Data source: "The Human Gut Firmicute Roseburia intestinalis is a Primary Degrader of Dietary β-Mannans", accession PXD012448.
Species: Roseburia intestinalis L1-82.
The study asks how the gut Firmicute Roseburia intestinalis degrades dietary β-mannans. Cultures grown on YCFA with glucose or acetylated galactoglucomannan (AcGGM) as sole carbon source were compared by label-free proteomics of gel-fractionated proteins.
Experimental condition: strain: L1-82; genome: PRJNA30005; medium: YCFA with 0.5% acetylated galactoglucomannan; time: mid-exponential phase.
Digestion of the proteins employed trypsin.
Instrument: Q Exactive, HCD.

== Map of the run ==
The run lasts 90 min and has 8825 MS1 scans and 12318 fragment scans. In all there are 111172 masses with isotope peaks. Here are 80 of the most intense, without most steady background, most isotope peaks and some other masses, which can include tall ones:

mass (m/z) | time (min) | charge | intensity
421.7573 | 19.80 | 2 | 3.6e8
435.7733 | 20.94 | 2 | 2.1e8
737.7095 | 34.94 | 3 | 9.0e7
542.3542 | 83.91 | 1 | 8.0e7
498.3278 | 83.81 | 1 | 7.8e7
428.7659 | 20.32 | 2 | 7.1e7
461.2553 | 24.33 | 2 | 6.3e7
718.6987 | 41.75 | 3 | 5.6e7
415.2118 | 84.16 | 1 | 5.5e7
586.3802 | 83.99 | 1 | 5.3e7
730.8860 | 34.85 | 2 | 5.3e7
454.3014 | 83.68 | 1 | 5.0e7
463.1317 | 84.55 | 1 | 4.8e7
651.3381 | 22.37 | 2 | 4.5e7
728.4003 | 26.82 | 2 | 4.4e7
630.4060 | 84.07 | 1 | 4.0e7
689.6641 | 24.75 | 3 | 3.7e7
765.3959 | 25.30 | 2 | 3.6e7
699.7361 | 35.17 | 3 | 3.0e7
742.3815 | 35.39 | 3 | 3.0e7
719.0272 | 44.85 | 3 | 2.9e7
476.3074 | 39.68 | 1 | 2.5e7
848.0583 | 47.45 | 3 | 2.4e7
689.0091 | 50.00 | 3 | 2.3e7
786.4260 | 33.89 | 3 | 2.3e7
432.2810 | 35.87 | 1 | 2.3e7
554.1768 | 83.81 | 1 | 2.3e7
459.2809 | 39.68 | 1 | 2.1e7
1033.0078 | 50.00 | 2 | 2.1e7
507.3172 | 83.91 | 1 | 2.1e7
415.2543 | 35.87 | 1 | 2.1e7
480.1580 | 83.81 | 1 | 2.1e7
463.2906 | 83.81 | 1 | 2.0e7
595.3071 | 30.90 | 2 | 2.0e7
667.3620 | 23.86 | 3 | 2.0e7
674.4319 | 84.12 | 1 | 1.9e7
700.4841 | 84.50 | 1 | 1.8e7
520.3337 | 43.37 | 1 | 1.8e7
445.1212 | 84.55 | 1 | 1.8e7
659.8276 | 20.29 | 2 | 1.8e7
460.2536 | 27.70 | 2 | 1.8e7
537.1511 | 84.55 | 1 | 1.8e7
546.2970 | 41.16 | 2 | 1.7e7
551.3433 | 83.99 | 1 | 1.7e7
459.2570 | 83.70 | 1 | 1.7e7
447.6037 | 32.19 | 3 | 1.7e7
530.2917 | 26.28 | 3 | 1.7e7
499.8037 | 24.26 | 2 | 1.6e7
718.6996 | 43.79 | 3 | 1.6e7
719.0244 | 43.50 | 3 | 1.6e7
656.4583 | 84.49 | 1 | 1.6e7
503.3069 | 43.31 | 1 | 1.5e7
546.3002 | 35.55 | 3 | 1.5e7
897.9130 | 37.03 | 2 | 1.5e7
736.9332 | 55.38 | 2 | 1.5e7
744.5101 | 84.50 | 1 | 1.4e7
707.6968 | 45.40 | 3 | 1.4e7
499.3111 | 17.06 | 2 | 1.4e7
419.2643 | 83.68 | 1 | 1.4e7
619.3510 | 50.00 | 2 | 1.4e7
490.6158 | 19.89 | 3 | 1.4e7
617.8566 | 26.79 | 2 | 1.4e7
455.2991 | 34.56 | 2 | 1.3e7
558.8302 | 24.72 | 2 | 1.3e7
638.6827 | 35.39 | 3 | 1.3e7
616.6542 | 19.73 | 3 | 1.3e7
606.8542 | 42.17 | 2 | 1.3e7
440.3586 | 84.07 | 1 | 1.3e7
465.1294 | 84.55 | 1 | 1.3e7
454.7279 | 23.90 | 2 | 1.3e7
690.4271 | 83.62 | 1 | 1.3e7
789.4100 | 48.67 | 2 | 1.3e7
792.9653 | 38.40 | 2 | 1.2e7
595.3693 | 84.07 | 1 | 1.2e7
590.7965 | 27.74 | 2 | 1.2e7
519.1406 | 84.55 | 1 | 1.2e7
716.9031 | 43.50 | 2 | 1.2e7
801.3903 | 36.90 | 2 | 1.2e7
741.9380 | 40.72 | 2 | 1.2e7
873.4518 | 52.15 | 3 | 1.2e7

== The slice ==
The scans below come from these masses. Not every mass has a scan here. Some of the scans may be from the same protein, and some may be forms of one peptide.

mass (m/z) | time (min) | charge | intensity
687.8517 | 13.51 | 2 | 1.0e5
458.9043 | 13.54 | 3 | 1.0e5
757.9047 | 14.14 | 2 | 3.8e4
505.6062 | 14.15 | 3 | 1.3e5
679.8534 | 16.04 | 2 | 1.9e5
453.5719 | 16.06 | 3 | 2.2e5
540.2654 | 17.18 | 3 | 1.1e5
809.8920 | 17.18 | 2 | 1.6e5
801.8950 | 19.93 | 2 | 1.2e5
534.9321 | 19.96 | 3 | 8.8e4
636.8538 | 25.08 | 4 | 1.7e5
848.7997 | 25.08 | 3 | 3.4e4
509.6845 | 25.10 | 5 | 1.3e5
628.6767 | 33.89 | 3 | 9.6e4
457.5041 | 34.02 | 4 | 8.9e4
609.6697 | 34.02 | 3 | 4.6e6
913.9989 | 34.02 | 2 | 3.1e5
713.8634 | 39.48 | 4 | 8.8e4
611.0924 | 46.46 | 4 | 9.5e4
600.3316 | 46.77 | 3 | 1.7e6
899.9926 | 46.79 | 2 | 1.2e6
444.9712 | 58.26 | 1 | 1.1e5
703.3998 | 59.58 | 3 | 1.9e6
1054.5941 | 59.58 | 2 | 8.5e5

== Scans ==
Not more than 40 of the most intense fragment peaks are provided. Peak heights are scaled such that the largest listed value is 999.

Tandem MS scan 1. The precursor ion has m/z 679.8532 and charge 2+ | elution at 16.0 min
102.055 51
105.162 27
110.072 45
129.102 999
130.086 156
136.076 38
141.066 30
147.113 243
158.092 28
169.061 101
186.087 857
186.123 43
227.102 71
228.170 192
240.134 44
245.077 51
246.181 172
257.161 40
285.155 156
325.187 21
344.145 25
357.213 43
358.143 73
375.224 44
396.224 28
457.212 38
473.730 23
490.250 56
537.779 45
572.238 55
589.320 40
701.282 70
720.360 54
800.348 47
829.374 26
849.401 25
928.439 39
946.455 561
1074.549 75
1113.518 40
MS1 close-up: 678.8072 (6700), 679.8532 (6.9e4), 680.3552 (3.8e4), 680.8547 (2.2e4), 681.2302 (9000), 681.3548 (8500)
Peptide call: ANVKPEMVDEVK [99%]
From: Acetyl-CoA acetyltransferase (ROSINTL182_05039, C7G582)
Ions assigned: [(147.113, "y1"), (246.181, "y2"), (375.224, "y3"), (490.250, "y4"), (589.320, "y5"), (720.360, "y6"), (849.401, "y7"), (946.455, "y8"), (473.730, "y8++"), (1074.549, "y9"), (537.779, "y9++"), (186.087, "b2"), (285.155, "b3"), (1113.518, "b10"), (129.102, "y1-H2O"), (130.086, "y1-NH3"), (228.170, "y2-H2O"), (357.213, "y3-H2O"), (928.439, "y8-H2O"), (169.061, "b2-NH3"), (396.224, "b4-NH3"), (158.092, "a2"), (257.161, "a3"), (227.102, "internal PE"), (245.077, "internal DE"), (344.145, "internal VDE"), (358.143, "internal PEM"), (457.212, "internal PEMV"), (572.238, "internal PEMVD"), (701.282, "internal PEMVDE"), (102.055, "E immonium")]

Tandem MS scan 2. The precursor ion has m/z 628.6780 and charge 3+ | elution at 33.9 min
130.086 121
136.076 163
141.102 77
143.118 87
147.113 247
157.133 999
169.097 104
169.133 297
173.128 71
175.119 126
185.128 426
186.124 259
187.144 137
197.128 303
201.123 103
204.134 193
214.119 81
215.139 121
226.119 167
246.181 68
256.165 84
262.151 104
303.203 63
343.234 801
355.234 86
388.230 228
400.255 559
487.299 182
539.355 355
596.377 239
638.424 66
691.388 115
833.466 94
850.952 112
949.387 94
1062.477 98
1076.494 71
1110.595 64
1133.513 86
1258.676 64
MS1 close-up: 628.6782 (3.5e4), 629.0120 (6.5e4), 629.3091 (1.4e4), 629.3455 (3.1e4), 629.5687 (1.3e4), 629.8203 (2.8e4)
Peptide call: AIAEGK[Carbamidomethyl]FDDEIVPVPVK [60%]; AIAE[Carbamidomethyl]GKFDDEIVPVPVK [10%]
From: Acetyl-CoA acetyltransferase (ROSINTL182_05039, C7G582), if the peptide is right
Ions assigned (top candidate): [(147.113, "y1"), (246.181, "y2"), (343.234, "y3"), (539.355, "y5"), (638.424, "y6"), (1110.595, "y10"), (185.128, "b2"), (256.165, "b3"), (1133.513, "b10"), (130.086, "y1-NH3"), (157.133, "a2"), (169.133, "internal VP-CO"), (197.128, "internal VP")]

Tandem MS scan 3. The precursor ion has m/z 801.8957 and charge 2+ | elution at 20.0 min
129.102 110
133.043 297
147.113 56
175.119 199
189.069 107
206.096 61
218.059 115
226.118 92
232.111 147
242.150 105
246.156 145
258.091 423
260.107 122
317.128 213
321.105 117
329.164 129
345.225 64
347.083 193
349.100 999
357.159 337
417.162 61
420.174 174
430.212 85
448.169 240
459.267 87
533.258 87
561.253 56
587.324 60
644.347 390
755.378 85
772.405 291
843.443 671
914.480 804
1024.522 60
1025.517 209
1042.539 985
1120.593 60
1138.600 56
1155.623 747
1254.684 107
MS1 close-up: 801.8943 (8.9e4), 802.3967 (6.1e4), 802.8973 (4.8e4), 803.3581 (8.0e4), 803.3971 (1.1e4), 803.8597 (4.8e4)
Peptide call: MGC[Carbamidomethyl]VIQAAQGQNVAR [99%]
From: Acetyl-CoA acetyltransferase (ROSINTL182_05039, C7G582)
Ions assigned: [(175.119, "y1"), (246.156, "y2"), (345.225, "y3"), (459.267, "y4"), (587.324, "y5"), (644.347, "y6"), (772.405, "y7"), (843.443, "y8"), (914.480, "y9"), (1042.539, "y10"), (1155.623, "y11"), (1254.684, "y12"), (189.069, "b2"), (349.100, "b3"), (448.169, "b4"), (561.253, "b5"), (755.378, "y7-NH3"), (1025.517, "y10-NH3"), (1138.600, "y11-NH3"), (321.105, "a3"), (420.174, "a4"), (533.258, "a5"), (218.059, "internal GC[Carbamidomethyl]"), (232.111, "internal C[Carbamidomethyl]V-CO"), (242.150, "internal IQ"), (260.107, "internal C[Carbamidomethyl]V"), (317.128, "internal GC[Carbamidomethyl]V"), (430.212, "internal GC[Carbamidomethyl]VI"), (133.043, "C(cam) immonium")]

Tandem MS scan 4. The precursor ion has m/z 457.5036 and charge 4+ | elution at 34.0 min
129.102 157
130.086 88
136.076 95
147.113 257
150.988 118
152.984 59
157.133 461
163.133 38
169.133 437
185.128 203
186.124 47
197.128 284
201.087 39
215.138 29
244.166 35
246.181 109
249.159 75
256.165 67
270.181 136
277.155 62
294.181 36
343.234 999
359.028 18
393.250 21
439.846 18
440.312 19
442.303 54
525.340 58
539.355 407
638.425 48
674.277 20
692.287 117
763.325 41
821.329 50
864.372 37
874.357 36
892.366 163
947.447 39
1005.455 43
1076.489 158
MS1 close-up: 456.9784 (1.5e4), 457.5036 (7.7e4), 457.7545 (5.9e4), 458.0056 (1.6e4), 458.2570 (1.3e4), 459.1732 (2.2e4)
Peptide call: AIAEGKFDDEIVPVPVK [99%]
From: Acetyl-CoA acetyltransferase (ROSINTL182_05039, C7G582)
Ions assigned: [(147.113, "y1"), (246.181, "y2"), (343.234, "y3"), (442.303, "y4"), (539.355, "y5"), (270.181, "y5++"), (638.425, "y6"), (185.128, "b2"), (256.165, "b3"), (947.447, "b9"), (1076.489, "b10"), (129.102, "y1-H2O"), (130.086, "y1-NH3"), (277.155, "b6-NH3++"), (157.133, "a2"), (169.133, "internal VP-CO"), (186.124, "internal GK"), (197.128, "internal VP"), (201.087, "internal AE"), (294.181, "internal PVP"), (393.250, "internal VPVP")]

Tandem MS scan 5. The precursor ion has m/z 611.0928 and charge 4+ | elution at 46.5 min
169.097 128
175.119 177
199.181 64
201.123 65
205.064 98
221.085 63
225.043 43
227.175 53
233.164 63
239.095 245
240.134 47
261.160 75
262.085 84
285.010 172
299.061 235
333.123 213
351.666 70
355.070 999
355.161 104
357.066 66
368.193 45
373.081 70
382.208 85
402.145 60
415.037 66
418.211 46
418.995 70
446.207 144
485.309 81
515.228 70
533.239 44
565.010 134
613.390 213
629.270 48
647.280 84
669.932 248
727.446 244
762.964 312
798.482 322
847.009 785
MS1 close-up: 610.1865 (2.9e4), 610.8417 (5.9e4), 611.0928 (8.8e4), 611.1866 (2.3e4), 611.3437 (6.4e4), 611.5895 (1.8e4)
Peptide call: M[Oxidation]GGALSNTPAADLGAIVIKEALRR at M+1 [99%]
From: Acetyl-CoA acetyltransferase (ROSINTL182_05039, C7G582)
Ions assigned: [(175.119, "y1"), (613.390, "y11++"), (669.932, "y12++"), (727.446, "y13++"), (762.964, "y14++"), (798.482, "y15++"), (847.009, "y16++"), (565.010, "y16+++"), (205.064, "b2"), (262.085, "b3"), (333.123, "b4"), (446.207, "b5"), (533.239, "b6"), (647.280, "b7"), (382.208, "b5-CH4SO"), (515.228, "b6-H2O"), (629.270, "b7-H2O"), (418.211, "a5"), (169.097, "internal PA"), (201.123, "internal LS"), (240.134, "internal PAA"), (355.161, "internal PAAD")]

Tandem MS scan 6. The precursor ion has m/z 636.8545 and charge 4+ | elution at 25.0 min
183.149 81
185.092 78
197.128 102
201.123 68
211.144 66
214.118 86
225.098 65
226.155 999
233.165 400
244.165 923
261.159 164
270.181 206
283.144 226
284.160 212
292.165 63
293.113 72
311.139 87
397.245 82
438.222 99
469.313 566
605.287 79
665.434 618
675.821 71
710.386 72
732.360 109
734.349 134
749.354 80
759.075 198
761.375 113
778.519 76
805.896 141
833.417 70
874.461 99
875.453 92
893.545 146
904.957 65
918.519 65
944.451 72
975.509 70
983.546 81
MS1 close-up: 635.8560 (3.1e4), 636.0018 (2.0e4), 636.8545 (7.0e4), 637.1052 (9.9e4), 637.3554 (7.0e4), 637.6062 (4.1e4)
Peptide call: GVIFYESHGKLEYKDIPVPKPK [90%]
From: Alcohol dehydrogenase 1 (ADH1, P00330, Saccharomyces cerevisiae), a common contaminant
Ions assigned: [(244.165, "y2"), (469.313, "y4"), (665.434, "y6"), (778.519, "y7"), (893.545, "y8"), (918.519, "y16++"), (759.075, "y19+++"), (270.181, "b3"), (226.155, "y2-H2O")]

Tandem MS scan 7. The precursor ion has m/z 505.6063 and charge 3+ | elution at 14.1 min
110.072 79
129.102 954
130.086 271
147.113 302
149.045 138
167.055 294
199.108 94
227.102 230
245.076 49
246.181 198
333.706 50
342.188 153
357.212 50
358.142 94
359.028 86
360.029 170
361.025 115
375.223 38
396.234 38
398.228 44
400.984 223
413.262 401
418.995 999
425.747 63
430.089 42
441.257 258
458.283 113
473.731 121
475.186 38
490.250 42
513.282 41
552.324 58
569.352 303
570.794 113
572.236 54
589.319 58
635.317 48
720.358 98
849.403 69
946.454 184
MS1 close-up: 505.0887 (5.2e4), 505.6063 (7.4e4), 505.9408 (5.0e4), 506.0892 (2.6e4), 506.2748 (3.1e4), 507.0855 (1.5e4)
Compared with scan 1, the neutral mass is about 156.11 Da heavier. The peaks in common include scan 1's y2, y3, y4, y5, y6, y7, y8 and y8++. Shifted by that mass: that scan's b2 to 342.188 (b3 here), b3 to 441.257 (b4 here).
Peptide call: RANVKPEMVDEVK [99%]
From: Acetyl-CoA acetyltransferase (ROSINTL182_05039, C7G582)
Ions assigned: [(147.113, "y1"), (246.181, "y2"), (375.223, "y3"), (490.250, "y4"), (589.319, "y5"), (720.358, "y6"), (849.403, "y7"), (946.454, "y8"), (473.731, "y8++"), (342.188, "b3"), (441.257, "b4"), (569.352, "b5"), (333.706, "b6++"), (398.228, "b7++"), (513.282, "b9++"), (570.794, "b10++"), (635.317, "b11++"), (129.102, "y1-H2O"), (130.086, "y1-NH3"), (357.212, "y3-H2O"), (552.324, "b5-NH3"), (413.262, "a4"), (358.142, "internal PEM"), (475.186, "internal EMVD"), (572.236, "internal PEMVD")]

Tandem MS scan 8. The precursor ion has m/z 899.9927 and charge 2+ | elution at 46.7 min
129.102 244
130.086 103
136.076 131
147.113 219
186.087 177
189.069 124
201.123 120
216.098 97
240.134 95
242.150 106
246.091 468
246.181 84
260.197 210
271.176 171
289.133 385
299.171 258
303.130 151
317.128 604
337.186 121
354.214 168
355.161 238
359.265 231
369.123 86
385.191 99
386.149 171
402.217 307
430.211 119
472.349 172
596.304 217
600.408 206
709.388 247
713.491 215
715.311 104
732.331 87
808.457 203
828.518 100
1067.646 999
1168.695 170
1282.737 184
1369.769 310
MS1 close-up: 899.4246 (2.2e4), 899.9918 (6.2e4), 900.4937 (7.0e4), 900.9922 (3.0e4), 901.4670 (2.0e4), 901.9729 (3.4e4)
Peptide call: MGGALSNTPAADLGAIVIK [99%]
From: Acetyl-CoA acetyltransferase (ROSINTL182_05039, C7G582)
Ions assigned: [(147.113, "y1"), (260.197, "y2"), (359.265, "y3"), (472.349, "y4"), (600.408, "y6"), (713.491, "y7"), (828.518, "y8"), (1067.646, "y11"), (1168.695, "y12"), (1282.737, "y13"), (1369.769, "y14"), (189.069, "b2"), (246.091, "b3"), (317.128, "b4"), (430.211, "b5"), (732.331, "b8"), (129.102, "y1-H2O"), (130.086, "y1-NH3"), (715.311, "b8-NH3"), (289.133, "a4"), (402.217, "a5"), (186.087, "internal GGA"), (201.123, "internal LS"), (216.098, "internal NT"), (240.134, "internal PAA"), (242.150, "internal GAL"), (299.171, "internal GGAL"), (303.130, "internal SNT"), (355.161, "internal PAAD")]

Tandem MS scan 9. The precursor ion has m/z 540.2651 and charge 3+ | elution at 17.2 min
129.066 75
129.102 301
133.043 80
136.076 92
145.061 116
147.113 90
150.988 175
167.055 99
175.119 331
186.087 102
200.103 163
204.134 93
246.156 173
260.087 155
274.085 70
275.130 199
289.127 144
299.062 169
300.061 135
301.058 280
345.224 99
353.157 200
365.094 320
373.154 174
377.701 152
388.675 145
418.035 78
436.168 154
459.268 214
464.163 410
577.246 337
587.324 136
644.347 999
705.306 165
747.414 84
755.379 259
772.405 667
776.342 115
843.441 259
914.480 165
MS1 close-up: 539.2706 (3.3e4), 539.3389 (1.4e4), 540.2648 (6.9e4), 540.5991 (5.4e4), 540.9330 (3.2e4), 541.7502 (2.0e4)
Compared with scan 3, this peptide measures about 16.00 Da heavier. The peaks in common include scan 3's y2, y3, y4, y5, y6, y7, y8 and y9. Shifted by that mass: scan 3's b3 to 365.094, b4 to 464.163, b5 to 577.246.
Peptide call: M[Oxidation]GC[Carbamidomethyl]VIQAAQGQNVAR [99%]
From: Acetyl-CoA acetyltransferase (ROSINTL182_05039, C7G582)
Ions assigned: [(175.119, "y1"), (246.156, "y2"), (345.224, "y3"), (459.268, "y4"), (587.324, "y5"), (644.347, "y6"), (772.405, "y7"), (843.441, "y8"), (914.480, "y9"), (365.094, "b3"), (464.163, "b4"), (577.246, "b5"), (705.306, "b6"), (776.342, "b7"), (755.379, "y7-NH3"), (436.168, "a4"), (186.087, "internal QG"), (200.103, "internal QA"), (133.043, "C(cam) immonium")]

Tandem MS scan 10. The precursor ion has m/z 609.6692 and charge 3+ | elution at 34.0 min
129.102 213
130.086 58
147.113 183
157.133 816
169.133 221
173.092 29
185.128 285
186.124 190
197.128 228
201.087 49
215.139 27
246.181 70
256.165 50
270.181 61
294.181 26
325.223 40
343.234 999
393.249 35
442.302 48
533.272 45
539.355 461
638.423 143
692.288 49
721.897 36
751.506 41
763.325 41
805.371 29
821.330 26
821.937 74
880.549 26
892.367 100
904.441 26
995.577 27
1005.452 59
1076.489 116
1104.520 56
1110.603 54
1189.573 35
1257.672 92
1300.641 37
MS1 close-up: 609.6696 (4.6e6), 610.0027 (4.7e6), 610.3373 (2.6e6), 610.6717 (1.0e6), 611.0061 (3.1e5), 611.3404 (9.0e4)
The same neutral mass as scan 4, at another charge and at about the same time. Shared peaks include that scan's b10, y1, y2, y3, y4, y5, y5++ and y6.
Peptide call: AIAEGKFDDEIVPVPVK [99%]
From: Acetyl-CoA acetyltransferase (ROSINTL182_05039, C7G582)
Ions assigned: [(147.113, "y1"), (246.181, "y2"), (343.234, "y3"), (442.302, "y4"), (539.355, "y5"), (270.181, "y5++"), (638.423, "y6"), (751.506, "y7"), (880.549, "y8"), (995.577, "y9"), (1110.603, "y10"), (1257.672, "y11"), (721.897, "y13++"), (821.937, "y15++"), (185.128, "b2"), (256.165, "b3"), (1076.489, "b10"), (1189.573, "b11"), (129.102, "y1-H2O"), (130.086, "y1-NH3"), (325.223, "y3-H2O"), (157.133, "a2"), (169.133, "internal VP-CO"), (173.092, "internal AE-CO"), (186.124, "internal GK"), (197.128, "internal VP"), (201.087, "internal AE"), (294.181, "internal PVP"), (393.249, "internal VPVP")]

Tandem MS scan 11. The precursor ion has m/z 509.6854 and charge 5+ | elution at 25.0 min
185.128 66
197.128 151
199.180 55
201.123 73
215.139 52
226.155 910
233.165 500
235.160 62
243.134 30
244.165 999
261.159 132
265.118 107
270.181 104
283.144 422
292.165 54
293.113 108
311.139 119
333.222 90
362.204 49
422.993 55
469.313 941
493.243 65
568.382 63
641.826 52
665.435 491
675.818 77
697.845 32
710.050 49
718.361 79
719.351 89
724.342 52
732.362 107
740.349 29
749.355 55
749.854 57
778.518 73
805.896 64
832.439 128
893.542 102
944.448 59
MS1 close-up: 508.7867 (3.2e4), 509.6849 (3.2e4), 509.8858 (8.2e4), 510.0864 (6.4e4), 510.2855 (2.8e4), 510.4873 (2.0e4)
Same neutral mass as scan 6, at another charge and at about the same time. Recurring here: that scan's b3, y2, y4, y6, y7 and y8.
Peptide call: GVIFYESHGKLEYKDIPVPKPK [90%]
From: Alcohol dehydrogenase 1 (ADH1, P00330, Saccharomyces cerevisiae), a common contaminant
Ions assigned: [(244.165, "y2"), (469.313, "y4"), (235.160, "y4++"), (568.382, "y5"), (665.435, "y6"), (333.222, "y6++"), (778.518, "y7"), (893.542, "y8"), (710.050, "y18+++"), (270.181, "b3"), (226.155, "y2-H2O"), (197.128, "internal PV"), (215.139, "internal LE-CO"), (233.165, "internal IF-CO"), (243.134, "internal LE"), (261.159, "internal IF"), (265.118, "internal YE-CO"), (283.144, "internal FY-CO"), (292.165, "internal YK"), (293.113, "internal YE"), (311.139, "internal FY")]

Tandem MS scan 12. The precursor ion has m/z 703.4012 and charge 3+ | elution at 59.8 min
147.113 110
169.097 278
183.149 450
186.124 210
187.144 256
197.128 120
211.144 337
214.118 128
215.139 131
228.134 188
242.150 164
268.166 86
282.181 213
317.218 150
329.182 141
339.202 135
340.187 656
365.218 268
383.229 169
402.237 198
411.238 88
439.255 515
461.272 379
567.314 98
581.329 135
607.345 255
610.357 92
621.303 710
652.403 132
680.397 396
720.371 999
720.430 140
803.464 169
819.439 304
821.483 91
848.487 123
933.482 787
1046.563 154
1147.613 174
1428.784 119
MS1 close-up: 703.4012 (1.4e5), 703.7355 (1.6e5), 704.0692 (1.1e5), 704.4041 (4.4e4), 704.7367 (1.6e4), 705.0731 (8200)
Peptide call: AGLPIEVPAITINVVC[Carbamidomethyl]GSGLK [99%]
From: Acetyl-CoA acetyltransferase (ROSINTL182_05039, C7G582)
Ions assigned: [(147.113, "y1"), (317.218, "y3"), (461.272, "y5"), (621.303, "y6"), (720.371, "y7"), (819.439, "y8"), (933.482, "y9"), (1046.563, "y10"), (1147.613, "y11"), (1428.784, "y14"), (242.150, "b3"), (339.202, "b4"), (581.329, "b6"), (680.397, "b7"), (848.487, "b9"), (652.403, "a7"), (169.097, "internal PA"), (183.149, "internal LP-CO"), (186.124, "internal NV-CO"), (187.144, "internal IT-CO"), (197.128, "internal VP"), (211.144, "internal LP"), (214.118, "internal NV"), (215.139, "internal IT"), (228.134, "internal IN"), (268.166, "internal GLP"), (282.181, "internal PAI"), (329.182, "internal TIN"), (340.187, "internal PIE"), (383.229, "internal PAIT"), (439.255, "internal PIEV"), (607.345, "internal PIEVPA"), (610.357, "internal PAITIN")]

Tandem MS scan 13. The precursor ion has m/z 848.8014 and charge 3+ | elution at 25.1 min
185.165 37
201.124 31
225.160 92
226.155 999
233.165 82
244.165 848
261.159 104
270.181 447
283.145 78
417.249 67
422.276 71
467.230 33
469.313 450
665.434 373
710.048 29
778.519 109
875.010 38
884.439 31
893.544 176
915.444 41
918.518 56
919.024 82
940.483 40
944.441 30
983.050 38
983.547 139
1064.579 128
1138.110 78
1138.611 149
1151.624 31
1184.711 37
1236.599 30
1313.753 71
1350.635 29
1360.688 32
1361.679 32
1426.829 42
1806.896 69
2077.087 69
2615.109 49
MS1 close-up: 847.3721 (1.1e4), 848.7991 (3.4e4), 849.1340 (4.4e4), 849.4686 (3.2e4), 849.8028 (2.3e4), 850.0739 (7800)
The same neutral mass as scan 6, at another charge and at about the same time. Shared peaks include scan 6's b3, y2, y4, y6, y7, y8 and y16++.
Peptide call: GVIFYESHGKLEYKDIPVPKPK [99%]
From: Alcohol dehydrogenase 1 (ADH1, P00330, Saccharomyces cerevisiae), a common contaminant
Ions assigned: [(244.165, "y2"), (469.313, "y4"), (665.434, "y6"), (778.519, "y7"), (893.544, "y8"), (1184.711, "y10"), (1313.753, "y11"), (1426.829, "y12"), (875.010, "y15++"), (918.518, "y16++"), (983.050, "y17++"), (1064.579, "y18++"), (1138.110, "y19++"), (270.181, "b3"), (417.249, "b4"), (467.230, "b8++"), (1360.688, "b12"), (940.483, "b16++"), (226.155, "y2-H2O"), (915.444, "b8-H2O"), (233.165, "internal IF-CO"), (261.159, "internal IF"), (422.276, "internal PVPK"), (919.024, "y16++ 13C"), (1138.611, "y19++ 13C")]

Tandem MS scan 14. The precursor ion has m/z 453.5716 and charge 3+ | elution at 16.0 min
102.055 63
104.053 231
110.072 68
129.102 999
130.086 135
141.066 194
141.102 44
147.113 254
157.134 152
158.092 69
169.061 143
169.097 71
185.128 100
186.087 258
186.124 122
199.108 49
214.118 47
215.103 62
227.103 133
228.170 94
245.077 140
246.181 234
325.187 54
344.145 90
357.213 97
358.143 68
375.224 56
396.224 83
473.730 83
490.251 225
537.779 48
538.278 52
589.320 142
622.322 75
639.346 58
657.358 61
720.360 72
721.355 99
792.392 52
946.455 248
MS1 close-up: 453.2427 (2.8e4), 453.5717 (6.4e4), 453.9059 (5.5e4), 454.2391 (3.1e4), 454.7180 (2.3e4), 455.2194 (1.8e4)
The same neutral mass as scan 1, in a different charge state and at about the same time. Recurring here: scan 1's y2, y3, y4, y5, y6, y8, y8++ and y9++.
Peptide call: ANVKPEMVDEVK [99%]
From: Acetyl-CoA acetyltransferase (ROSINTL182_05039, C7G582)
Ions assigned: [(147.113, "y1"), (246.181, "y2"), (375.224, "y3"), (490.251, "y4"), (589.320, "y5"), (720.360, "y6"), (946.455, "y8"), (473.730, "y8++"), (537.779, "y9++"), (186.087, "b2"), (639.346, "b6"), (129.102, "y1-H2O"), (130.086, "y1-NH3"), (228.170, "y2-H2O"), (357.213, "y3-H2O"), (169.061, "b2-NH3"), (396.224, "b4-NH3"), (622.322, "b6-NH3"), (158.092, "a2"), (186.124, "internal NV-CO"), (199.108, "internal PE-CO"), (214.118, "internal NV"), (215.103, "internal VD"), (227.103, "internal PE"), (245.077, "internal DE"), (344.145, "internal VDE"), (358.143, "internal PEM"), (102.055, "E immonium"), (104.053, "M immonium"), (538.278, "y9++ 13C")]

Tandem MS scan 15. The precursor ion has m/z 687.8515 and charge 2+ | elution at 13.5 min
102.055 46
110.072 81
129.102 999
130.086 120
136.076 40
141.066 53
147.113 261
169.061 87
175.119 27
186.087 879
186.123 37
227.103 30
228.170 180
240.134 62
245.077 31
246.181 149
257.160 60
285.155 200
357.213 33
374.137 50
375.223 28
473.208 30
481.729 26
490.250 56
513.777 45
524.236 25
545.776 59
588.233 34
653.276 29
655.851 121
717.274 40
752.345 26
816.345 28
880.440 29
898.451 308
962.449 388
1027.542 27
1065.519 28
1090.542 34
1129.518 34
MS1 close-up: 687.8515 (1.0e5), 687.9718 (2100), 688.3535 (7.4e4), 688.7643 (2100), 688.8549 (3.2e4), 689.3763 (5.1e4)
Against scan 14, this peptide measures about 16.00 Da heavier. Recurring here: scan 14's b2, y1, y2, y3 and y4. Shifted by that mass, divided by the ion's charge: that scan's y8 to 962.449, y8++ to 481.729, y9++ to 545.776.
Peptide call: ANVKPEM[Oxidation]VDEVK [99%]
From: Acetyl-CoA acetyltransferase (ROSINTL182_05039, C7G582)
Ions assigned: [(147.113, "y1"), (246.181, "y2"), (375.223, "y3"), (490.250, "y4"), (962.449, "y8"), (481.729, "y8++"), (1090.542, "y9"), (545.776, "y9++"), (186.087, "b2"), (285.155, "b3"), (1129.518, "b10"), (129.102, "y1-H2O"), (130.086, "y1-NH3"), (228.170, "y2-H2O"), (357.213, "y3-H2O"), (898.451, "y8-CH4SO"), (513.777, "y9-CH4SO++"), (169.061, "b2-NH3"), (1065.519, "b10-CH4SO"), (257.160, "a3"), (655.851, "precursor-CH4SO++"), (227.103, "internal PE"), (245.077, "internal DE"), (374.137, "internal PEM[Oxidation]"), (473.208, "internal PEM[Oxidation]V"), (588.233, "internal PEM[Oxidation]VD"), (717.274, "internal PEM[Oxidation]VDE"), (102.055, "E immonium")]

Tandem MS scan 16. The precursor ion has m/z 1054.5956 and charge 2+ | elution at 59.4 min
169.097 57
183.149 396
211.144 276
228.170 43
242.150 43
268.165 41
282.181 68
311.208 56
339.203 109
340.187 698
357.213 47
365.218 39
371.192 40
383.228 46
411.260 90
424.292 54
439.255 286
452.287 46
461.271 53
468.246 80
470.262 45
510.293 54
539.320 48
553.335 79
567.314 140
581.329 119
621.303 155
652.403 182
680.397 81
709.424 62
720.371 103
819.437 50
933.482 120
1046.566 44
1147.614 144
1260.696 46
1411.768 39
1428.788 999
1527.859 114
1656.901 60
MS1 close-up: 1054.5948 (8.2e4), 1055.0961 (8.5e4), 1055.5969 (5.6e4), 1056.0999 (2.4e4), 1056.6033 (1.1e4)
The same neutral mass as scan 12, at another charge and at about the same time. The peaks in common include that scan's y5, y6, y7, y8, y9, y10, y11 and y14.
Peptide call: AGLPIEVPAITINVVC[Carbamidomethyl]GSGLK [99%]
From: Acetyl-CoA acetyltransferase (ROSINTL182_05039, C7G582)
Ions assigned: [(461.271, "y5"), (621.303, "y6"), (720.371, "y7"), (819.437, "y8"), (933.482, "y9"), (1046.566, "y10"), (1147.614, "y11"), (1260.696, "y12"), (1428.788, "y14"), (1527.859, "y15"), (1656.901, "y16"), (242.150, "b3"), (339.203, "b4"), (452.287, "b5"), (581.329, "b6"), (680.397, "b7"), (1411.768, "y14-NH3"), (311.208, "a4"), (424.292, "a5"), (553.335, "a6"), (652.403, "a7"), (169.097, "internal PA"), (183.149, "internal LP-CO"), (211.144, "internal LP"), (268.165, "internal GLP"), (282.181, "internal PAI"), (340.187, "internal PIE"), (383.228, "internal PAIT"), (439.255, "internal PIEV")]

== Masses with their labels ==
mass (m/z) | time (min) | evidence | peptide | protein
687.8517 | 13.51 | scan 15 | ANVKPEM[Oxidation]VDEVK | Acetyl-CoA acetyltransferase (C7G582)
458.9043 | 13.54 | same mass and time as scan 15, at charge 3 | ANVKPEM[Oxidation]VDEVK | Acetyl-CoA acetyltransferase (C7G582)
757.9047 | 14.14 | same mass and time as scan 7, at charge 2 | RANVKPEMVDEVK | Acetyl-CoA acetyltransferase (C7G582)
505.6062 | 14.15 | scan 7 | RANVKPEMVDEVK | Acetyl-CoA acetyltransferase (C7G582)
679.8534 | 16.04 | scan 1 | ANVKPEMVDEVK | Acetyl-CoA acetyltransferase (C7G582)
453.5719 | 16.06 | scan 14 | ANVKPEMVDEVK | Acetyl-CoA acetyltransferase (C7G582)
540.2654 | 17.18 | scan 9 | M[Oxidation]GC[Carbamidomethyl]VIQAAQGQNVAR | Acetyl-CoA acetyltransferase (C7G582)
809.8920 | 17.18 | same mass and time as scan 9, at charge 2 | M[Oxidation]GC[Carbamidomethyl]VIQAAQGQNVAR | Acetyl-CoA acetyltransferase (C7G582)
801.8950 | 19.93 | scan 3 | MGC[Carbamidomethyl]VIQAAQGQNVAR | Acetyl-CoA acetyltransferase (C7G582)
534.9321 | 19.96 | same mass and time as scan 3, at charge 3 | MGC[Carbamidomethyl]VIQAAQGQNVAR | Acetyl-CoA acetyltransferase (C7G582)
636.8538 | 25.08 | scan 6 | GVIFYESHGKLEYKDIPVPKPK | ADH1 of Saccharomyces cerevisiae, a contaminant
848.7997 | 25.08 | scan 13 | GVIFYESHGKLEYKDIPVPKPK | ADH1 of Saccharomyces cerevisiae, a contaminant
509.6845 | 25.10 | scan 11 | GVIFYESHGKLEYKDIPVPKPK | ADH1 of Saccharomyces cerevisiae, a contaminant
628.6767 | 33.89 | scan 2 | AIAEGK[Carbamidomethyl]FDDEIVPVPVK (uncertain) | Acetyl-CoA acetyltransferase (C7G582), if the peptide is right
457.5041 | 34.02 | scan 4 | AIAEGKFDDEIVPVPVK | Acetyl-CoA acetyltransferase (C7G582)
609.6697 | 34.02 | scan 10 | AIAEGKFDDEIVPVPVK | Acetyl-CoA acetyltransferase (C7G582)
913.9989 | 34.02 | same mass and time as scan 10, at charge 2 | AIAEGKFDDEIVPVPVK | Acetyl-CoA acetyltransferase (C7G582)
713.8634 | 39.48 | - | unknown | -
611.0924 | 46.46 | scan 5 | M[Oxidation]GGALSNTPAADLGAIVIKEALRR at M+1 | Acetyl-CoA acetyltransferase (C7G582)
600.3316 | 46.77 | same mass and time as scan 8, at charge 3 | MGGALSNTPAADLGAIVIK | Acetyl-CoA acetyltransferase (C7G582)
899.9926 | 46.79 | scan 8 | MGGALSNTPAADLGAIVIK | Acetyl-CoA acetyltransferase (C7G582)
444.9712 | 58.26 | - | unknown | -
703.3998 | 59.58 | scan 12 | AGLPIEVPAITINVVC[Carbamidomethyl]GSGLK | Acetyl-CoA acetyltransferase (C7G582)
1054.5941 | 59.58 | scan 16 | AGLPIEVPAITINVVC[Carbamidomethyl]GSGLK | Acetyl-CoA acetyltransferase (C7G582)

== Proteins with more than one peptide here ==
- Scans 1, 3, 4, 5, 7, 8, 9, 10, 12, 14, 15 and 16: 7 peptides of Acetyl-CoA acetyltransferase (ROSINTL182_05039, C7G582). These scans cover residues 24-74, 80-100 and 196-212 of its 399 residues. Scan 2 may belong here too.